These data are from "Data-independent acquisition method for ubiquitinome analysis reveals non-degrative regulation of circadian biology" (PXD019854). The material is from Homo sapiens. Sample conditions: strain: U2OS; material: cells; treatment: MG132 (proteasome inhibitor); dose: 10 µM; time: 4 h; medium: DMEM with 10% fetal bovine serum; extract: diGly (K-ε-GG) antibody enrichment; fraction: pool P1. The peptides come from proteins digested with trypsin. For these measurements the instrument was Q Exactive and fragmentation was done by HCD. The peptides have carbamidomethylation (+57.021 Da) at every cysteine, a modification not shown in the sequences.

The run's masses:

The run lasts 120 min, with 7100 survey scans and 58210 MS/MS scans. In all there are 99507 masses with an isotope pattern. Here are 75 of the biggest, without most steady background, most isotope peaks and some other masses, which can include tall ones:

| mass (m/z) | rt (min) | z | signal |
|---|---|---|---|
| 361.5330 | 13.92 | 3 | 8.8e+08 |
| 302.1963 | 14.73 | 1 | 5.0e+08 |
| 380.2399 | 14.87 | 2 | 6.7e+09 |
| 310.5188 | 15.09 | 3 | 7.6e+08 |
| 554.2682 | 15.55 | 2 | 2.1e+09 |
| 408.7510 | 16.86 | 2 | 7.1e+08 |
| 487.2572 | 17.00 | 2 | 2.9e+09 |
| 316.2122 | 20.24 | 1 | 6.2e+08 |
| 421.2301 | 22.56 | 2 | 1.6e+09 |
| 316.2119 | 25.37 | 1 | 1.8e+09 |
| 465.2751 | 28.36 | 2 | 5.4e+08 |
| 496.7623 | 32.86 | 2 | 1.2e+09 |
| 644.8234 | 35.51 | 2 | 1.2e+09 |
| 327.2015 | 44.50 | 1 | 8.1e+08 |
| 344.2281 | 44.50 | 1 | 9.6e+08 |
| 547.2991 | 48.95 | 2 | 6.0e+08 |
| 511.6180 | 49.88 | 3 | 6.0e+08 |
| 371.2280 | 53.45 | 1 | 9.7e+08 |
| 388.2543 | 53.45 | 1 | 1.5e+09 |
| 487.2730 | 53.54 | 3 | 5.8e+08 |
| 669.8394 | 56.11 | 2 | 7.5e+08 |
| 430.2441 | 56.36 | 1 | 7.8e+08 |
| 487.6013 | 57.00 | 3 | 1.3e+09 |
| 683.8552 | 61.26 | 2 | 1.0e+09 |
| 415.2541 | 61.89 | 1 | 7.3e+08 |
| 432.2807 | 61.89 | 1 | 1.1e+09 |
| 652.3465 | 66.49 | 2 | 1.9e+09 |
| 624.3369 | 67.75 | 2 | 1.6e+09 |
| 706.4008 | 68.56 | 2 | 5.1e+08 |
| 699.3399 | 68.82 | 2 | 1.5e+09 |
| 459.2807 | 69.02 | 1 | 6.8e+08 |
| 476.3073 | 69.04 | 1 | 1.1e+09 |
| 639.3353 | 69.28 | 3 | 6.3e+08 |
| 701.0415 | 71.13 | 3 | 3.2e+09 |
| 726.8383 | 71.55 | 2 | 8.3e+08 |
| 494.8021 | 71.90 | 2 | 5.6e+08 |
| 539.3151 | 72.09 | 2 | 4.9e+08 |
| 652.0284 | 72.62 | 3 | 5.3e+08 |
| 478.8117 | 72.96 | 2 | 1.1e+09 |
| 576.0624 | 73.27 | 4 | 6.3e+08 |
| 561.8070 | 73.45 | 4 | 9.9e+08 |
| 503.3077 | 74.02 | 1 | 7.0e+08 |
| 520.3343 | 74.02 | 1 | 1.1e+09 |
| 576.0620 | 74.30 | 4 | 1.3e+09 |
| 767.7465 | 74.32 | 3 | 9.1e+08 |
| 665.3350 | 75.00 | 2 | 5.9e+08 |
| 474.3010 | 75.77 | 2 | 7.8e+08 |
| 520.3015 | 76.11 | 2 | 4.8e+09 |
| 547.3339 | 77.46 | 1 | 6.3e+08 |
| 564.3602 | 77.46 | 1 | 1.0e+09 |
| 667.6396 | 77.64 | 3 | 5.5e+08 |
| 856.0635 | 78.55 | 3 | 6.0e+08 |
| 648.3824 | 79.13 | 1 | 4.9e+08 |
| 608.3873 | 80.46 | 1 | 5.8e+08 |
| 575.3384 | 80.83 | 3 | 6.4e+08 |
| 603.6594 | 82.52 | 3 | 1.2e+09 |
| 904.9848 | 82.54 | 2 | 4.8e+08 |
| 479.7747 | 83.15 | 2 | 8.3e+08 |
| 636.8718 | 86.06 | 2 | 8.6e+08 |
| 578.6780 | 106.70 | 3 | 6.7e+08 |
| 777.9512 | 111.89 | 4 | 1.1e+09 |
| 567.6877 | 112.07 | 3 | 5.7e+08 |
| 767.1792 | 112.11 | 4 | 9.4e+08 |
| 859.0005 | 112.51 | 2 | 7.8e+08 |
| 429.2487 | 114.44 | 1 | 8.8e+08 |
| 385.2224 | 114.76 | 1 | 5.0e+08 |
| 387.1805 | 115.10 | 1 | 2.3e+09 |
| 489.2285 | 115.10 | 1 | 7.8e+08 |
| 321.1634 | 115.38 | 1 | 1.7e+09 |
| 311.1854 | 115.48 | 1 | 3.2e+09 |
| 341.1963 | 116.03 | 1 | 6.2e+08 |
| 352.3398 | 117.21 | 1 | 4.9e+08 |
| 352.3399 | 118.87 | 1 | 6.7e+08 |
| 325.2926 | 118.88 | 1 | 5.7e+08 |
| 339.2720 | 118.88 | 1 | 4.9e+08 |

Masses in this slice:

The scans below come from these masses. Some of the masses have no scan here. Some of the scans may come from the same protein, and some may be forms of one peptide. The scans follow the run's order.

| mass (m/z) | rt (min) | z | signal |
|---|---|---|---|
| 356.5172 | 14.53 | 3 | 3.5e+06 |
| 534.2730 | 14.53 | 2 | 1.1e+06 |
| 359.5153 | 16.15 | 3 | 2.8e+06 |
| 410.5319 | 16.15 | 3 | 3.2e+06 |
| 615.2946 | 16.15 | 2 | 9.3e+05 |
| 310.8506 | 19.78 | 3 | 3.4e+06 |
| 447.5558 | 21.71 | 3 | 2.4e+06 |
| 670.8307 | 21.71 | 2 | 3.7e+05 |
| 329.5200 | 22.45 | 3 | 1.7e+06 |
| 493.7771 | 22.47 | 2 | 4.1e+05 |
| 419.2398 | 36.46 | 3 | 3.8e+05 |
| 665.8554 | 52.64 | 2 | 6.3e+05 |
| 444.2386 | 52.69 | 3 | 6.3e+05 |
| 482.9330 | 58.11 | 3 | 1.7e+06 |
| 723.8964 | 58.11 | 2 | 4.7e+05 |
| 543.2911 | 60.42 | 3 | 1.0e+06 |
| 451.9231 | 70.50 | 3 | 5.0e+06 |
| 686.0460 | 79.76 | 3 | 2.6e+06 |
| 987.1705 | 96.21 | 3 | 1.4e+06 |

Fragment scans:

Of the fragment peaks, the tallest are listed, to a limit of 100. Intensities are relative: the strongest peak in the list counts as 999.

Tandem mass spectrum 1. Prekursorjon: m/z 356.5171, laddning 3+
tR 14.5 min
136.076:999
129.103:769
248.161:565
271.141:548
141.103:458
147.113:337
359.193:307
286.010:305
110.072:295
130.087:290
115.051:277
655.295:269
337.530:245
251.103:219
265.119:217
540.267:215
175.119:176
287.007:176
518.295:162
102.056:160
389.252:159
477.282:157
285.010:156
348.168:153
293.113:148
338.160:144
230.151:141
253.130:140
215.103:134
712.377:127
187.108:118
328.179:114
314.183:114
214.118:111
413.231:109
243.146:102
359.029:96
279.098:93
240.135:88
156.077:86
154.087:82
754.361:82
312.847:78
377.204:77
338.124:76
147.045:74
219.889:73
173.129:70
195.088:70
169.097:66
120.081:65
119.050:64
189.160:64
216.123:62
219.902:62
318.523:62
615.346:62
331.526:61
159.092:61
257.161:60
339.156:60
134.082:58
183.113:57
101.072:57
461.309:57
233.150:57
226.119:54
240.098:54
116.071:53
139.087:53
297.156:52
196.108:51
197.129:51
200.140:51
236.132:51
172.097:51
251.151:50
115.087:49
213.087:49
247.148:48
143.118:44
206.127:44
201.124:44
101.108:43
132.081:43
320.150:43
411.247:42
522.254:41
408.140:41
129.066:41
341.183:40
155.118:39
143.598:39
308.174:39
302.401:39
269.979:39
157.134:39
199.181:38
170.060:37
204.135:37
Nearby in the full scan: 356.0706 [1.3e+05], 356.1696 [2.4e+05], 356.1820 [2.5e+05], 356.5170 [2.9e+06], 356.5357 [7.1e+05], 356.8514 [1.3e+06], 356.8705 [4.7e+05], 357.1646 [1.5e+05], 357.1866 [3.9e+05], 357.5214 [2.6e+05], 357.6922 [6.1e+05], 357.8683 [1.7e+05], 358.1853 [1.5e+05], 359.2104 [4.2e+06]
Best hit: AK[GG]VDYETK
Estimated probability: 0.99
Alternative assignments: none found
From: Abnormal spindle-like microcephaly-associated protein (ASPM, Q8IZT6)
Peak annotations: {"Y immonium": 136.08, "y1-18": 129.10, "y2": 248.16, "y1": 147.11, "y3-18": 359.19, "y1-17": 130.09, "y5": 655.30, "y4": 540.27, "E immonium": 102.06, "y2-18": 230.15, "b2": 314.18, "y6": 754.36, "y3": 377.20, "y2-17^2": 116.07, "b2-17": 297.16, "K immonium": 101.11, "y4-18": 522.25, "int(DYE)": 408.14}

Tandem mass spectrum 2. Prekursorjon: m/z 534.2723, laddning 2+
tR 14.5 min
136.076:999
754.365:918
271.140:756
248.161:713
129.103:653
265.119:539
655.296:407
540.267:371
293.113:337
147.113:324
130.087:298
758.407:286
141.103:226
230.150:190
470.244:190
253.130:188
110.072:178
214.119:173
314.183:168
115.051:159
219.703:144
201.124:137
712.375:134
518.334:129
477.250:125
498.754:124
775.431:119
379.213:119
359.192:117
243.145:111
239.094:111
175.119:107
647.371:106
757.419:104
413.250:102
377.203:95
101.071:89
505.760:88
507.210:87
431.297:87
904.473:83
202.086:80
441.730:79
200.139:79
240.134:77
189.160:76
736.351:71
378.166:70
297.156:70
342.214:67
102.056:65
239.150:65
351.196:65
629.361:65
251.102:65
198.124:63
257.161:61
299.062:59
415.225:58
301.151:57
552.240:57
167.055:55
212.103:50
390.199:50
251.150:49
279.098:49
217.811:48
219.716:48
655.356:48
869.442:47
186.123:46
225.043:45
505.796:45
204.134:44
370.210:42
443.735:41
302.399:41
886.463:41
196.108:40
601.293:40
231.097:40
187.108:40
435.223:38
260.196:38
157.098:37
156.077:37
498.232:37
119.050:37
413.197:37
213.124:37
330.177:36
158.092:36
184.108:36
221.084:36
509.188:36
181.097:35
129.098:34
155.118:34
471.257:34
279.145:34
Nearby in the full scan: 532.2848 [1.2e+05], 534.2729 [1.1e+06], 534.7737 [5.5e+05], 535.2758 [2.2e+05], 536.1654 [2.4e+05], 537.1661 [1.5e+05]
The same neutral mass as scan 1, at another charge and at about the same time. Recurring here: that scan's b2, y1, y2, y3, y4, y5 and y6.
Best hit: AK[GG]VDYETK
Estimated probability: 0.99
Alternative assignments: none found
From: Abnormal spindle-like microcephaly-associated protein (ASPM, Q8IZT6)
Peak annotations: {"Y immonium": 136.08, "y6": 754.37, "y2": 248.16, "y1-18": 129.10, "y5": 655.30, "y4": 540.27, "y1": 147.11, "y1-17": 130.09, "y2-18": 230.15, "b2": 314.18, "y7^2": 498.75, "y3-18": 359.19, "b3": 413.25, "y3": 377.20, "int(VDYE)": 507.21, "y6-18": 736.35, "int(VDY)": 378.17, "b2-17": 297.16, "E immonium": 102.06, "int(DYET)": 509.19}

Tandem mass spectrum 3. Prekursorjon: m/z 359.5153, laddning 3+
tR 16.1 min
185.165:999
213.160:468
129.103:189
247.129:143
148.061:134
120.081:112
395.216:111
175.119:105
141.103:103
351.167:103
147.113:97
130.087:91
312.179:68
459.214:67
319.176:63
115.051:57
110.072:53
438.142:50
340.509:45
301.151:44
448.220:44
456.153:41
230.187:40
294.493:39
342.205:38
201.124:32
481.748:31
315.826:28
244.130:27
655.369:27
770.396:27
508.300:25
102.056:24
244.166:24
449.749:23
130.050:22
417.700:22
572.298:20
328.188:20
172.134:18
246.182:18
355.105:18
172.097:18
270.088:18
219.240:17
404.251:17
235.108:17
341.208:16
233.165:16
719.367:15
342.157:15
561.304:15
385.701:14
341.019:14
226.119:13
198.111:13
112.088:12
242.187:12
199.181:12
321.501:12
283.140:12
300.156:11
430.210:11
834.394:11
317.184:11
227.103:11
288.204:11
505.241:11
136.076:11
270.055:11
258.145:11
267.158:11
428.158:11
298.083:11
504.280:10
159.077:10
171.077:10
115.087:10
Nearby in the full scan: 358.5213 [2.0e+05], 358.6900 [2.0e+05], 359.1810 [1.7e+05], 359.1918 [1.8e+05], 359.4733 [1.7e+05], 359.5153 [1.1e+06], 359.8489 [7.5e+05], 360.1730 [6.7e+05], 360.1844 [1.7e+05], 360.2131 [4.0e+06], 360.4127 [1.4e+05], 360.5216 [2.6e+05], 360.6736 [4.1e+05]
Best hit: K[GG]DFIM[Oxidation]HR
Estimated probability: 0.90
Alternative assignments: none found
From: Ribosomal oxygenase 2 (RIOX2, Q8IUF8)
Peak annotations: {"F immonium": 120.08, "y3-64": 395.22, "y1": 175.12, "y2": 312.18, "y3": 459.21, "H immonium": 110.07, "b4-17^2": 301.15, "y5-64": 655.37, "y6-64": 770.40, "y4-64": 508.30, "y6^2": 417.70, "y4": 572.30, "y5": 719.37, "y6-64^2": 385.70, "R-17 immonium": 112.09, "y6": 834.39, "b3": 505.24, "b2-17^2": 171.08}

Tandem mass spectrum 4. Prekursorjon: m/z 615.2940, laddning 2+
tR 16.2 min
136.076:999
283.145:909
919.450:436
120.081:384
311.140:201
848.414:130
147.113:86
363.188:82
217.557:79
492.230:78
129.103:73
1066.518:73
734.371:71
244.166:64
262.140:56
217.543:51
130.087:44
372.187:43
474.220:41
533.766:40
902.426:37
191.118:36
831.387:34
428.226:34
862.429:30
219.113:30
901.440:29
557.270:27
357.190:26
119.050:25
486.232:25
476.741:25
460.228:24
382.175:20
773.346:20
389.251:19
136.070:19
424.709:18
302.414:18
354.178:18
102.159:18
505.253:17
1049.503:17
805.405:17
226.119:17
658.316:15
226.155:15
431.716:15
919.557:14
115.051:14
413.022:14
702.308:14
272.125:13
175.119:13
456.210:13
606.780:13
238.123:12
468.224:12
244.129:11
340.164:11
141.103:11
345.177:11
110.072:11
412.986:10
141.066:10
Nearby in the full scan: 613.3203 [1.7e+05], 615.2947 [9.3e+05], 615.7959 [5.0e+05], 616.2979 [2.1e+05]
Best hit: YFANK[GG]ETDK
Estimated probability: 0.99
Alternative assignments: none found
From: Unconventional myosin-VI (MYO6, Q9UM54)
Peak annotations: {"Y immonium": 136.08, "a2": 283.15, "y7": 919.45, "F immonium": 120.08, "b2": 311.14, "y6": 848.41, "y1": 147.11, "y3": 363.19, "y4": 492.23, "y1-18": 129.10, "y8": 1066.52, "y5": 734.37, "y2": 262.14, "y1-17": 130.09, "int(K[GG]E)": 372.19, "y4-18": 474.22, "y8^2": 533.77, "y7-17": 902.43, "int(FA-28)": 191.12, "y6-17": 831.39, "int(ANK[GG])": 428.23, "int(FA)": 219.11, "y7-18": 901.44, "int(ANK[GG]E)": 557.27, "int(NK[GG])": 357.19, "int(NK[GG]E)": 486.23, "y7^2": 460.23, "b3": 382.18, "y6^2": 424.71, "a3": 354.18, "prec-17^2": 606.78, "int(NK[GG]E-18)": 468.22, "y2-18": 244.13, "y3-18": 345.18}

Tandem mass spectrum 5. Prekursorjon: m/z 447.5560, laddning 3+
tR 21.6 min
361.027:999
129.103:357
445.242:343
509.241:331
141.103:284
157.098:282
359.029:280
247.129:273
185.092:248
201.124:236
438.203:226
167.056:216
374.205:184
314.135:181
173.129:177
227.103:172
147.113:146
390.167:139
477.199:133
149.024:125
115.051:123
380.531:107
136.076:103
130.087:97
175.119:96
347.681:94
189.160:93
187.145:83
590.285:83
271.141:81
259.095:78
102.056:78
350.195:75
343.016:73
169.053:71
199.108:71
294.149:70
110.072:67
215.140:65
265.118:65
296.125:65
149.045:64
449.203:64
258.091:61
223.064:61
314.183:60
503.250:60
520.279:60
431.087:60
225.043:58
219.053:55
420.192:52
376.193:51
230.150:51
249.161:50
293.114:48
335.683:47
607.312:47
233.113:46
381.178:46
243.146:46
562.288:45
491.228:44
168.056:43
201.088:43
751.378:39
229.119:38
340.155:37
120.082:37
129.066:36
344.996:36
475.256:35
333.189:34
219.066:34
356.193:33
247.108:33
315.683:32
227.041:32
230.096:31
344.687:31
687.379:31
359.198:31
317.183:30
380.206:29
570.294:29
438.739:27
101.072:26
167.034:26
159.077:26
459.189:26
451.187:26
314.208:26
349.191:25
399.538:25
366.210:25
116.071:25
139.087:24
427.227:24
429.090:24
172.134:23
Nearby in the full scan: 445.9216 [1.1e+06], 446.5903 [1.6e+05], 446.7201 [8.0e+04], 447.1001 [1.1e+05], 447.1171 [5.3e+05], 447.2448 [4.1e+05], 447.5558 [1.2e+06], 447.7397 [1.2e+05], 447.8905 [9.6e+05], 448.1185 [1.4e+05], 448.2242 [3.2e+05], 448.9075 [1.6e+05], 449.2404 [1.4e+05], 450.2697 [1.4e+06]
Best hit: SPEYLK[GG]AGSM[Oxidation]K
Estimated probability: 0.99
Alternative assignments: none found
From: Unconventional myosin-VI (MYO6, Q9UM54)
Peak annotations: {"y1-18": 129.10, "y5-64": 445.24, "y5": 509.24, "a2": 157.10, "b2": 185.09, "y4": 438.20, "y4-64": 374.21, "b3": 314.14, "y1": 147.11, "int(PEY)": 390.17, "b4": 477.20, "Y immonium": 136.08, "y1-17": 130.09, "b5": 590.29, "E immonium": 102.06, "y2": 294.15, "b3-18": 296.13, "a4": 449.20, "int(PEYL)": 503.25, "y4-18": 420.19, "y6^2": 376.19, "y2-64": 230.15, "y3": 381.18, "a5": 562.29, "y5-18": 491.23, "y6": 751.38, "y6-64": 687.38, "y3-64": 317.18, "b4-18": 459.19}

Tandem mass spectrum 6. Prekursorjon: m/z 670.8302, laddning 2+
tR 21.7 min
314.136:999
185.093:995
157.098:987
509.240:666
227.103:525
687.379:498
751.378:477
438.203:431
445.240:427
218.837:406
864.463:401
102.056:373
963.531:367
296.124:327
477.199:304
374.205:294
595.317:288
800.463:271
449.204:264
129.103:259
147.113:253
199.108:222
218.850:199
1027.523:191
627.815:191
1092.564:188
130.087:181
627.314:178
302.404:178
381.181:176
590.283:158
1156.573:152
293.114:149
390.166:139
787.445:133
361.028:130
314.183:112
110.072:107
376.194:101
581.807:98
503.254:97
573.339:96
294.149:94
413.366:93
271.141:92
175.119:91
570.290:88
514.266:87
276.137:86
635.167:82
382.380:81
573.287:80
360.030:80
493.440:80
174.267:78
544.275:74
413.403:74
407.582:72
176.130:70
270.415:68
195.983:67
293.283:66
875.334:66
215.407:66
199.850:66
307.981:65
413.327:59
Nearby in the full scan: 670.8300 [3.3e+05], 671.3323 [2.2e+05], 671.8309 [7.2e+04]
Same neutral mass as scan 5, at another charge and at about the same time. The peaks in common include scan 5's b5, y1, y2, y3, y4, y5, y6 and y6^2.
Best hit: SPEYLK[GG]AGSM[Oxidation]K
Estimated probability: 0.99
Alternative assignments: none found
From: Unconventional myosin-VI (MYO6, Q9UM54)
Peak annotations: {"b3": 314.14, "b2": 185.09, "a2": 157.10, "y5": 509.24, "int(PE)": 227.10, "y6-64": 687.38, "y6": 751.38, "y4": 438.20, "y5-64": 445.24, "y7": 864.46, "E immonium": 102.06, "y8-64": 963.53, "b3-18": 296.12, "b4": 477.20, "y4-64": 374.21, "y10-64^2": 595.32, "y7-64": 800.46, "a4": 449.20, "y1-18": 129.10, "y1": 147.11, "int(PE-28)": 199.11, "y8": 1027.52, "y10^2 iso1": 627.82, "y9-64": 1092.56, "y1-17": 130.09, "y10^2": 627.31, "y3": 381.18, "b5": 590.28, "y9": 1156.57, "int(EY)": 293.11, "int(PEY)": 390.17, "int(K[GG]A)": 314.18, "y6^2": 376.19, "int(PEYL)": 503.25, "y2": 294.15, "y8^2": 514.27, "y2-18": 276.14}

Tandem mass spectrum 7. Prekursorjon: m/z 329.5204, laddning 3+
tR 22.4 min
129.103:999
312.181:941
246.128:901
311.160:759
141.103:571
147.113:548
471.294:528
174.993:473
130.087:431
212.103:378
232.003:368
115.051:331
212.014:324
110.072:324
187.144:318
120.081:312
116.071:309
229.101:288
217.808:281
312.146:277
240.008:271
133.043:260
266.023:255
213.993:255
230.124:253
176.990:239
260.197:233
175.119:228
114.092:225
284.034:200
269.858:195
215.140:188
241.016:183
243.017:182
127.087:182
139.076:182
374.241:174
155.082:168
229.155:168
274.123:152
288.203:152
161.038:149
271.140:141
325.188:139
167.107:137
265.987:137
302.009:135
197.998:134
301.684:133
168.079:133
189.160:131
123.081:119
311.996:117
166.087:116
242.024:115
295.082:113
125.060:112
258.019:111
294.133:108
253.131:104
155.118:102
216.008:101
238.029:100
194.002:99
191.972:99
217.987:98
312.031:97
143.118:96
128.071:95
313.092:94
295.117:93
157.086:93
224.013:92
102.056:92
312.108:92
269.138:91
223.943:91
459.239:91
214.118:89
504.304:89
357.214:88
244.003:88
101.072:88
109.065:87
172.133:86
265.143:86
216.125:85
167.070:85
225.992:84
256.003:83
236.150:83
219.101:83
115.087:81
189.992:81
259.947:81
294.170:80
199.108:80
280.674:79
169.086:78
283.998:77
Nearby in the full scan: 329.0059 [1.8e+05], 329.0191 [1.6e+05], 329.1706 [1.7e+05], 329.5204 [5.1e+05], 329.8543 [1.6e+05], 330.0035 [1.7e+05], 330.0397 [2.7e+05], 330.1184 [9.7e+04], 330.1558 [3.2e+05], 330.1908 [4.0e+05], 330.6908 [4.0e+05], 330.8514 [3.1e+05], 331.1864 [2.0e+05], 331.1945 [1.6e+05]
Best hit: CIK[GG]PNLK
Estimated probability: 0.99
Alternative assignments: none found
From: Unconventional myosin-VI (MYO6, Q9UM54)
Peak annotations: {"y1-18": 129.10, "a2": 246.13, "y1": 147.11, "y4": 471.29, "y1-17": 130.09, "a1": 133.04, "y2": 260.20, "y3": 374.24, "b2": 274.12, "y4^2": 236.15}

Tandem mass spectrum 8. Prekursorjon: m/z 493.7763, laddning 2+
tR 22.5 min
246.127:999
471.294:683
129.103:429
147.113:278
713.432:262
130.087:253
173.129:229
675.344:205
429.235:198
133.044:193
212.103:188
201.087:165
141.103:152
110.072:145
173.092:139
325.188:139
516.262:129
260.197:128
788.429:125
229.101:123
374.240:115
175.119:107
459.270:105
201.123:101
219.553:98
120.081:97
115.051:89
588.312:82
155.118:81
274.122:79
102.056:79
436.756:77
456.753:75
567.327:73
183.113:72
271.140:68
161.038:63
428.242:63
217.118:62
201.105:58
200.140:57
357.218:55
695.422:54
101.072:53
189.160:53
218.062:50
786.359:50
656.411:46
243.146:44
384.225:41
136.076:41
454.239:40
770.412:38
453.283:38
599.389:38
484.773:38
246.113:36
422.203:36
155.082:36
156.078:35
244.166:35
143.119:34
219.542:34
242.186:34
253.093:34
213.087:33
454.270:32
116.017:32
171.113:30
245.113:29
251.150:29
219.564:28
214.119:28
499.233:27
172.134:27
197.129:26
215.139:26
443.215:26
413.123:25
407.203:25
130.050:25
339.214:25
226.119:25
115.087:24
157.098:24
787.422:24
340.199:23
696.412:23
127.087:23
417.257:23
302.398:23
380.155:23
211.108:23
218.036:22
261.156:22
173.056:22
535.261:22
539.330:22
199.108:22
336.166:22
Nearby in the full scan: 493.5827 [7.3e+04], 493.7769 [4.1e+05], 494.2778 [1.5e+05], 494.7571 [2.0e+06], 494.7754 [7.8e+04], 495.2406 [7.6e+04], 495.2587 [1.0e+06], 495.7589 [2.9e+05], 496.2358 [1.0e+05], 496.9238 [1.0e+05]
The same neutral mass as scan 7, in a different charge state and at about the same time. Shared peaks include scan 7's b2, y1, y2, y3 and y4.
Best hit: CIK[GG]PNLK
Estimated probability: 0.99
Alternative assignments: none found
From: Unconventional myosin-VI (MYO6, Q9UM54)
Peak annotations: {"a2": 246.13, "y4": 471.29, "y1-18": 129.10, "y1": 147.11, "y5": 713.43, "y1-17": 130.09, "a1": 133.04, "int(PNL)": 325.19, "b3": 516.26, "y2": 260.20, "y3": 374.24, "b2": 274.12, "int(IK[GG]PN)": 567.33, "y5^2": 357.22, "int(K[GG]PN)": 454.24, "y4-18": 453.28, "prec-18^2": 484.77, "y2-18": 242.19, "y4-17": 454.27, "b3-17": 499.23, "y5-17": 696.41}
Probable co-eluting peptide: AELSEGQVR, 2+, precursor 494.76. Ions: y1 175.12, b2 201.09, y4 459.27, y5 588.31, y6 675.34, y7 788.43

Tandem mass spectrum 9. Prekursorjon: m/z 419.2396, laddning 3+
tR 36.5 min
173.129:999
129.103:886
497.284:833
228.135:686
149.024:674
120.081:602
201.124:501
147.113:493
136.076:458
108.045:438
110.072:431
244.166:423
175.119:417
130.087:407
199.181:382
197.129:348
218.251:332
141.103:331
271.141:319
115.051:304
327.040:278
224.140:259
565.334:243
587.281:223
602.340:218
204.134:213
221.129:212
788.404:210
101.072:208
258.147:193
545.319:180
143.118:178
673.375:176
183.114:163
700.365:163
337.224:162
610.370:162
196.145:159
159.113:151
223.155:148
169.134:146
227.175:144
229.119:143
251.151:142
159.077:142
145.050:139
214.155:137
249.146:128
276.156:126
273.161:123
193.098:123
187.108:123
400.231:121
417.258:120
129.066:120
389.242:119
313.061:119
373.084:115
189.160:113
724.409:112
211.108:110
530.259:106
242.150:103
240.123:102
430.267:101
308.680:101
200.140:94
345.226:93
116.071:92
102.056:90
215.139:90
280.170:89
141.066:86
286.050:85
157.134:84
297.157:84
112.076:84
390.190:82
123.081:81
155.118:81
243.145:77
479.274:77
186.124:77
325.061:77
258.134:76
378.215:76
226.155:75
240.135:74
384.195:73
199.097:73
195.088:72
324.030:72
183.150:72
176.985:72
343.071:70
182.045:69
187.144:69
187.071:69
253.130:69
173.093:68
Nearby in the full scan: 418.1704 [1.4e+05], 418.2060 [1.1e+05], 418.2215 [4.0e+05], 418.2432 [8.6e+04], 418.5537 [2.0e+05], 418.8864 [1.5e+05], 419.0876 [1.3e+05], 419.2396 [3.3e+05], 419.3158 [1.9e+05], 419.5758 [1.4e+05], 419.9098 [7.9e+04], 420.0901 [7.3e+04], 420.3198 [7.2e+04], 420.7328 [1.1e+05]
Best hit: QLIIDAGQK[GG]R
Estimated probability: 0.90
Alternative assignments: none found
From: N-acetyltransferase ESCO1 (ESCO1, Q5FWF5)
Peak annotations: {"y1": 175.12, "b2-18": 224.14, "b5-18": 565.33, "y4": 602.34, "y6": 788.40, "a1": 101.07, "y3": 545.32, "y5": 673.38, "b3-18": 337.22, "a2": 214.16, "y3^2": 273.16, "y2-17": 400.23, "y2": 417.26, "b2": 242.15}

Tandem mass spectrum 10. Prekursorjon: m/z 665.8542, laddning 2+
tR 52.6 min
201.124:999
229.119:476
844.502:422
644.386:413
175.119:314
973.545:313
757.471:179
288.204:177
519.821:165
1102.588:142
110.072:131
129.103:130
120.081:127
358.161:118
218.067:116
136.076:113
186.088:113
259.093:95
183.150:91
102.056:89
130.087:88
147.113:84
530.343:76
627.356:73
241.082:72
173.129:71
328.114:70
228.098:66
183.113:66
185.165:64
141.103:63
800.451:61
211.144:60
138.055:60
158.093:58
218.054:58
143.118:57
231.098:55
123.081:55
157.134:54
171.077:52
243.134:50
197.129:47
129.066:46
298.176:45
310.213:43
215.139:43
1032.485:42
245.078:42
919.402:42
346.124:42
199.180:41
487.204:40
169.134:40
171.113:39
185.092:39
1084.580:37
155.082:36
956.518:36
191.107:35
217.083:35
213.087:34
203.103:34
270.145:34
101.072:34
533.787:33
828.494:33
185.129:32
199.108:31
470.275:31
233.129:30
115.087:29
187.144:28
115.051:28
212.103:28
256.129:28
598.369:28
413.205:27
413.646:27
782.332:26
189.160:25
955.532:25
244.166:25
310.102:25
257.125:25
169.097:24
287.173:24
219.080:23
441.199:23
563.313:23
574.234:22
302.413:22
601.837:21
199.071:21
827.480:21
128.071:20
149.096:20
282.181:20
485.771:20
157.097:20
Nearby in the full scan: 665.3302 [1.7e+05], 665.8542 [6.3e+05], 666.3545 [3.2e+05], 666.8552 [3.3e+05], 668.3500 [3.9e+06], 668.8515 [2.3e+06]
Best hit: DLEESINK[GG]IR
Estimated probability: 0.99
Alternative assignments: none found
From: CLIP-associating protein 1 (CLASP1, Q7Z460)
Peak annotations: {"a2": 201.12, "b2": 229.12, "y6": 844.50, "y4": 644.39, "y1": 175.12, "y7": 973.55, "y5": 757.47, "y2": 288.20, "y8": 1102.59, "b3": 358.16, "int(EE)": 259.09, "E immonium": 102.06, "y3": 530.34, "y4-17": 627.36, "int(EE-18)": 241.08, "int(EES-18)": 328.11, "y1-17": 158.09, "int(EE-28)": 231.10, "int(LE)": 243.13, "int(LE-28)": 215.14, "int(EES)": 346.12, "b4": 487.20, "y8-18": 1084.58, "y7-17": 956.52, "int(ES)": 217.08, "int(INK[GG])": 470.28, "y7-18": 955.53, "b5": 574.23, "int(ES-18)": 199.07, "y6-17": 827.48}

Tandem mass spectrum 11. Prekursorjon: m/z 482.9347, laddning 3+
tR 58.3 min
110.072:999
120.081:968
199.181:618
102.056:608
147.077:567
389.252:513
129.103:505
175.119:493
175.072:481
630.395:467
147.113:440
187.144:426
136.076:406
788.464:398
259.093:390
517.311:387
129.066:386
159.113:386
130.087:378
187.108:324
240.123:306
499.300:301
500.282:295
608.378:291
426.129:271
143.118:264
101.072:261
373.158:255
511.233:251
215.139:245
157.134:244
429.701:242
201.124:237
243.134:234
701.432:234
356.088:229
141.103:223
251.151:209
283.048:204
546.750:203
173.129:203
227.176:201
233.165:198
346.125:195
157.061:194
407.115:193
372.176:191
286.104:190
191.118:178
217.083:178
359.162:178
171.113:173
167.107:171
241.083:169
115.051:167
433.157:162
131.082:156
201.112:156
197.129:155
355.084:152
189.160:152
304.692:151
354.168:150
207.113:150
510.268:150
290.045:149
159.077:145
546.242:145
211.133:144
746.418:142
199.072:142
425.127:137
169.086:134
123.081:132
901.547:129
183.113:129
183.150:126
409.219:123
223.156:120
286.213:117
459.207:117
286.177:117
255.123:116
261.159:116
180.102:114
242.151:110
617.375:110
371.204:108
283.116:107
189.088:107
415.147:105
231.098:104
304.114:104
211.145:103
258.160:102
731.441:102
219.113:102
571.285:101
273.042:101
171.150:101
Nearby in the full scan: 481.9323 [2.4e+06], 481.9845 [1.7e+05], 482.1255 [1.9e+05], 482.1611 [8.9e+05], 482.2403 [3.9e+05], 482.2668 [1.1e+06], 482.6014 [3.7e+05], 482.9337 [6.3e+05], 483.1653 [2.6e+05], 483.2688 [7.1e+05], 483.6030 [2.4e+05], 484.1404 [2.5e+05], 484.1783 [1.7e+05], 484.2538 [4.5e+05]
Best hit: SSEELLSALQK[GG]K
Estimated probability: 0.99
Alternative assignments: none found
From: Unconventional myosin-VI (MYO6, Q9UM54)
Peak annotations: {"E immonium": 102.06, "a2": 147.08, "y2": 389.25, "y1-18": 129.10, "b2": 175.07, "y4": 630.40, "y1": 147.11, "y6": 788.46, "y3": 517.31, "y1-17": 130.09, "y3-18": 499.30, "y3-17": 500.28, "Q immonium": 101.07, "y5": 701.43, "int(SEE)": 346.13, "b2-18": 157.06, "int(EEL)": 372.18, "b3-18": 286.10, "b4": 433.16, "int(EEL-18)": 354.17, "b5": 546.24, "y7": 901.55, "int(SEEL)": 459.21, "b4-18": 415.15, "b3": 304.11}

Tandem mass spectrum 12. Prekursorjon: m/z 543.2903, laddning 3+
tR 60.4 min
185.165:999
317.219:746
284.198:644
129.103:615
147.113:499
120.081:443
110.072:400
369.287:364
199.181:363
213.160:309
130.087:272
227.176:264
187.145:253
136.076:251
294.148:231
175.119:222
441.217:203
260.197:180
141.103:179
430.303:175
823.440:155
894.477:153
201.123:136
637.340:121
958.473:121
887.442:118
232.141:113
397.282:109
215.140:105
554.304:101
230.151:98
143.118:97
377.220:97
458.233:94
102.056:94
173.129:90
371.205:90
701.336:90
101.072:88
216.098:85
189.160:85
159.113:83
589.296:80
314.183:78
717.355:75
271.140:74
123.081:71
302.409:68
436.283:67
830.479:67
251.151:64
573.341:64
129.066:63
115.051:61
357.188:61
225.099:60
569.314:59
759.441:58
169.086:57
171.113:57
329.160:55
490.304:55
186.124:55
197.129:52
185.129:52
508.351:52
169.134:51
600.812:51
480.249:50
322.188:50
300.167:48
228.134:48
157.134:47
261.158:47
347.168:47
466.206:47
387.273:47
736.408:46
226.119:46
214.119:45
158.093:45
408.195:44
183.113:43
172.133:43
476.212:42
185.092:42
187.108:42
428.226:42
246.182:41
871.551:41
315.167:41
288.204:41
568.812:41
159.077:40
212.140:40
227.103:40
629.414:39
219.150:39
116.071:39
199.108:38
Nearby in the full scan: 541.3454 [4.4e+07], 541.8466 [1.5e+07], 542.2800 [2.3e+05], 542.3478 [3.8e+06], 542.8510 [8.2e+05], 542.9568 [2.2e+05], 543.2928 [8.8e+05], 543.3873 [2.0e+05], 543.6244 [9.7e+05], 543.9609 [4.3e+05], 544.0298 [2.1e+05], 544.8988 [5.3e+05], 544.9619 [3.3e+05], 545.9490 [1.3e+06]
Best hit: VLTNK[GG]ASVM[Oxidation]LFM[Oxidation]K
Estimated probability: 0.99
Alternative assignments: none found
From: Glutaredoxin-3 (GLRX3, O76003)
Peak annotations: {"a2": 185.17, "y1-18": 129.10, "y1": 147.11, "F immonium": 120.08, "b2": 213.16, "y1-17": 130.09, "y2": 294.15, "y3": 441.22, "y7-64": 823.44, "y8-64": 894.48, "y5-64": 637.34, "y8": 958.47, "y7": 887.44, "y4": 554.30, "y2-64": 230.15, "y3-64": 377.22, "int(TNK[GG])": 458.23, "y5": 701.34, "y4-64": 490.30, "y9^2": 600.81, "y6-64": 736.41, "int(M[Oxidation]LF)": 408.20, "int(NK[GG]A)": 428.23, "y9-64^2": 568.81}

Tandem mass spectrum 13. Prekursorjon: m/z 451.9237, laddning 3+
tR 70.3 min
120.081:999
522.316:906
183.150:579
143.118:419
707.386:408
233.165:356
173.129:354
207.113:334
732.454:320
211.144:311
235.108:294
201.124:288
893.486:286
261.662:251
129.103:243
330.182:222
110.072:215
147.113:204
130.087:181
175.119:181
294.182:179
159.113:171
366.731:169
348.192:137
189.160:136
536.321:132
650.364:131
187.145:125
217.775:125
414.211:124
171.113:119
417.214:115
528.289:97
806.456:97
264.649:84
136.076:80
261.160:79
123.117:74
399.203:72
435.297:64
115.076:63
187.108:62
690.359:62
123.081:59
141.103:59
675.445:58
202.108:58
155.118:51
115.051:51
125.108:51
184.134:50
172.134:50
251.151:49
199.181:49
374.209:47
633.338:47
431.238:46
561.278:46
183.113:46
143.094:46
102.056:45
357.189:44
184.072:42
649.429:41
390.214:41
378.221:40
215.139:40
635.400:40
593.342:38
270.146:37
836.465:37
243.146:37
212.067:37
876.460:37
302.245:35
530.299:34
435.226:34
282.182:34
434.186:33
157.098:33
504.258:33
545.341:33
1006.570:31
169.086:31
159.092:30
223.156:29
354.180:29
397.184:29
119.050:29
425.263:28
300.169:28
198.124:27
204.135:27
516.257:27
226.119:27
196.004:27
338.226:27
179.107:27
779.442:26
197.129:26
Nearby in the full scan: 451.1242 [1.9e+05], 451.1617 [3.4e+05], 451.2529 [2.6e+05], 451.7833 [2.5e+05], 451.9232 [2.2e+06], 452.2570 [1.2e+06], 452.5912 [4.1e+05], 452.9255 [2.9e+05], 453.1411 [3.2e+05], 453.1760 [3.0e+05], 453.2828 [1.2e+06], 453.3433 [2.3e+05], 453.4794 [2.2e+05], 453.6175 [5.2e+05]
Best hit: LSFISVGNK[GG]FK
Estimated probability: 0.99
Alternative assignments: none found
From: Unconventional myosin-VI (MYO6, Q9UM54)
Peak annotations: {"F immonium": 120.08, "y5": 707.39, "a2": 173.13, "b2": 201.12, "y7": 893.49, "y1-18": 129.10, "b3-18": 330.18, "y1": 147.11, "y1-17": 130.09, "y2": 294.18, "b3": 348.19, "y3": 536.32, "y4": 650.36, "int(GNK[GG])": 414.21, "y6": 806.46, "y5-17": 690.36, "y4-17": 633.34, "int(GNK[GG]F)": 561.28, "b2-18": 183.11, "y7-17": 876.46, "b5-18": 530.30, "int(SFIS)": 435.23, "int(NK[GG]F)": 504.26, "y8": 1006.57}

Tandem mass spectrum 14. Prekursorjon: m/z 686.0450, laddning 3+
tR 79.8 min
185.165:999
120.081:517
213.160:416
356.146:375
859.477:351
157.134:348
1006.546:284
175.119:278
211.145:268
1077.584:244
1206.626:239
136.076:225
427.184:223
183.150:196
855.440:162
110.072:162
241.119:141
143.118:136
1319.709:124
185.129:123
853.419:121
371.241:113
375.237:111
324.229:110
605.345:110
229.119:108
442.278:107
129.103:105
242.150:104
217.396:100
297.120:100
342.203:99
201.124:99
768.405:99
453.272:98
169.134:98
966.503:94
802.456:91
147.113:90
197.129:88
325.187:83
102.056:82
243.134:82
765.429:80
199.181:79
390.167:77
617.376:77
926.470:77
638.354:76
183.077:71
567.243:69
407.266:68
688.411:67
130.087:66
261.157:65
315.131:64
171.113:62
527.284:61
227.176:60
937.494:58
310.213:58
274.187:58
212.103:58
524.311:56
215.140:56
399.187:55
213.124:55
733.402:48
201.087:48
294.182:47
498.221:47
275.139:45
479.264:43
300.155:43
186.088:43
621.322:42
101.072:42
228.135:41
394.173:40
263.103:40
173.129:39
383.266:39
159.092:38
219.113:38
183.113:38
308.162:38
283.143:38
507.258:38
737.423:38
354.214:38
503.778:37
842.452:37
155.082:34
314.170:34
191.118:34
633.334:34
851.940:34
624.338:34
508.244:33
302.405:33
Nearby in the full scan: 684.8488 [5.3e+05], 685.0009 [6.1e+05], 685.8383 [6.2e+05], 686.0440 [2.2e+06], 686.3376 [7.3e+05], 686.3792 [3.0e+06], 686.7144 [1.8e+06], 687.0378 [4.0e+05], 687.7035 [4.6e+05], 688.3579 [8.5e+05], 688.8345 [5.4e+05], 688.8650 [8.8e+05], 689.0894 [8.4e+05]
Best hit: IVEANPLLEAFGNAK[GG]TVR
Estimated probability: 0.99
Alternative assignments: none found
From: Unconventional myosin-VI (MYO6, Q9UM54)
Peak annotations: {"a2": 185.17, "F immonium": 120.08, "b2": 213.16, "y7": 859.48, "y8": 1006.55, "y1": 175.12, "y9": 1077.58, "y10": 1206.63, "y11": 1319.71, "y3": 375.24, "int(PLL)": 324.23, "int(EAN-18)": 297.12, "b3": 342.20, "int(PLLE)": 453.27, "y6": 802.46, "int(NPL)": 325.19, "E immonium": 102.06, "y13^2": 765.43, "y4": 617.38, "y5": 688.41, "int(EAN)": 315.13, "b5": 527.28, "y2": 274.19, "int(PLLEA)": 524.31, "int(VEA)": 300.16, "int(ANP)": 283.14, "b7": 737.42, "y8^2": 503.78, "y7-17": 842.45, "int(LEA)": 314.17, "b6": 624.34}

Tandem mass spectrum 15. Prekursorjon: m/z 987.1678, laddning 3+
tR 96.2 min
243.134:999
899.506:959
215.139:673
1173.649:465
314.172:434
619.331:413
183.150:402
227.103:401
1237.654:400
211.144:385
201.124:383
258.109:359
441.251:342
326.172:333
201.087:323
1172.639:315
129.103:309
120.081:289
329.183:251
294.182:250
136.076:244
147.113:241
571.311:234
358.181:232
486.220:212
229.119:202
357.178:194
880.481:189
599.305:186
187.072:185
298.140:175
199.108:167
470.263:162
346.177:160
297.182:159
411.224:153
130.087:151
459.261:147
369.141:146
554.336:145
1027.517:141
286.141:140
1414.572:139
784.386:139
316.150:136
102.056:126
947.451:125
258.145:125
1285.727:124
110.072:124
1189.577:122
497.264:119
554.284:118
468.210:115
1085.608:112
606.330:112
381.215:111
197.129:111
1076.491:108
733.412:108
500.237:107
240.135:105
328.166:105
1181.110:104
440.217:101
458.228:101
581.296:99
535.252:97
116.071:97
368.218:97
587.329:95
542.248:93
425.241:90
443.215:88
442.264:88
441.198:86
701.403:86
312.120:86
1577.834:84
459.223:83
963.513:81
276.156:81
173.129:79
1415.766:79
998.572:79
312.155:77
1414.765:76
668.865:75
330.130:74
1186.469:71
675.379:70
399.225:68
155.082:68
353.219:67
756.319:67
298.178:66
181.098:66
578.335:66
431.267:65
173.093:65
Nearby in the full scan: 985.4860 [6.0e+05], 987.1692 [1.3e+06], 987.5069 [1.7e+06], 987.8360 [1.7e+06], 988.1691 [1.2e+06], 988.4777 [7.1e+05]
Best hit: LEAEGVPEVSEK[GG]YEISSVPTFLFFK
Estimated probability: 0.99
Alternative assignments: none found
From: Glutaredoxin-3 (GLRX3, O76003)
Peak annotations: {"b2": 243.13, "y7": 899.51, "a2": 215.14, "b3": 314.17, "int(AEG)": 258.11, "y3": 441.25, "int(VPE)": 326.17, "y10": 1172.64, "y1-18": 129.10, "F immonium": 120.08, "y2": 294.18, "Y immonium": 136.08, "y1": 147.11, "a6": 571.31, "int(AEGV)": 357.18, "b6": 599.31, "int(EVS-18)": 298.14, "int(PTF)": 346.18, "y1-17": 130.09, "int(PTFL)": 459.26, "y4": 554.34, "int(EGV)": 286.14, "int(PEVSEK[GG])": 784.39, "int(EVS)": 316.15, "E immonium": 102.06, "y11": 1285.73, "y9": 1085.61, "int(PTFLF)": 606.33, "b5": 500.24, "int(PTF-18)": 328.17, "y19^2": 1181.11, "b6-18": 581.30, "int(EK[GG]Y)": 535.25, "int(PEVSE)": 542.25, "int(VPEV)": 425.24, "b4": 443.22, "y5": 701.40, "int(EAE-18)": 312.12, "y13": 1577.83, "int(SEK[GG])": 459.22, "y12 iso1": 1415.77, "y8": 998.57, "y12": 1414.77, "int(EAE)": 330.13, "int(VPT)": 298.18}

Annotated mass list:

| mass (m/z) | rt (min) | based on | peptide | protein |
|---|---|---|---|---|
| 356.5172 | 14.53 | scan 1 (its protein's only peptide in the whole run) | AK[GG]VDYETK | ASPM (rests on one peptide) |
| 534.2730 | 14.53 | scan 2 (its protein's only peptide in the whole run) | AK[GG]VDYETK | ASPM (rests on one peptide) |
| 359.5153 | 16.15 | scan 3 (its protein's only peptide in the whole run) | K[GG]DFIM[Oxidation]HR | RIOX2 (rests on one peptide) |
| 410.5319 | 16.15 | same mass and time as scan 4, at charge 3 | YFANK[GG]ETDK | MYO6 |
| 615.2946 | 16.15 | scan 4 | YFANK[GG]ETDK | MYO6 |
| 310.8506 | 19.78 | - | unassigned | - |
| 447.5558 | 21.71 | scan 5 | SPEYLK[GG]AGSM[Oxidation]K | MYO6 |
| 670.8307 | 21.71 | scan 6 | SPEYLK[GG]AGSM[Oxidation]K | MYO6 |
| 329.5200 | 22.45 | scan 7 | CIK[GG]PNLK | MYO6 |
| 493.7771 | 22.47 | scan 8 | CIK[GG]PNLK | MYO6 |
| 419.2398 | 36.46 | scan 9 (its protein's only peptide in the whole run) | QLIIDAGQK[GG]R | ESCO1 (rests on one peptide) |
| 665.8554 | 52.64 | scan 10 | DLEESINK[GG]IR | CLASP1 |
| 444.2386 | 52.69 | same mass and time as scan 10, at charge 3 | DLEESINK[GG]IR | CLASP1 |
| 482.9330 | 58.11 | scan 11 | SSEELLSALQK[GG]K | MYO6 |
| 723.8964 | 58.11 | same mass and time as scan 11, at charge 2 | SSEELLSALQK[GG]K | MYO6 |
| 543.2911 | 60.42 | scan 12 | VLTNK[GG]ASVM[Oxidation]LFM[Oxidation]K | GLRX3 |
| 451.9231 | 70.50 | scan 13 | LSFISVGNK[GG]FK | MYO6 |
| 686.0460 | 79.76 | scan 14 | IVEANPLLEAFGNAK[GG]TVR | MYO6 |
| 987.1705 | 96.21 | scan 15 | LEAEGVPEVSEK[GG]YEISSVPTFLFFK | GLRX3 |

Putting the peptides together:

- Scans 4, 5, 6, 7, 8, 11, 13 and 14: 6 peptides of Unconventional myosin-VI (MYO6, Q9UM54). These scans cover residues 182-199, 281-289, 297-307, 638-648, 668-674 and 905-916 of its 1294 residues.
- Scans 12 and 15: 2 peptides of Glutaredoxin-3 (GLRX3, O76003). These scans cover residues 68-92 and 241-253 of its 335 residues.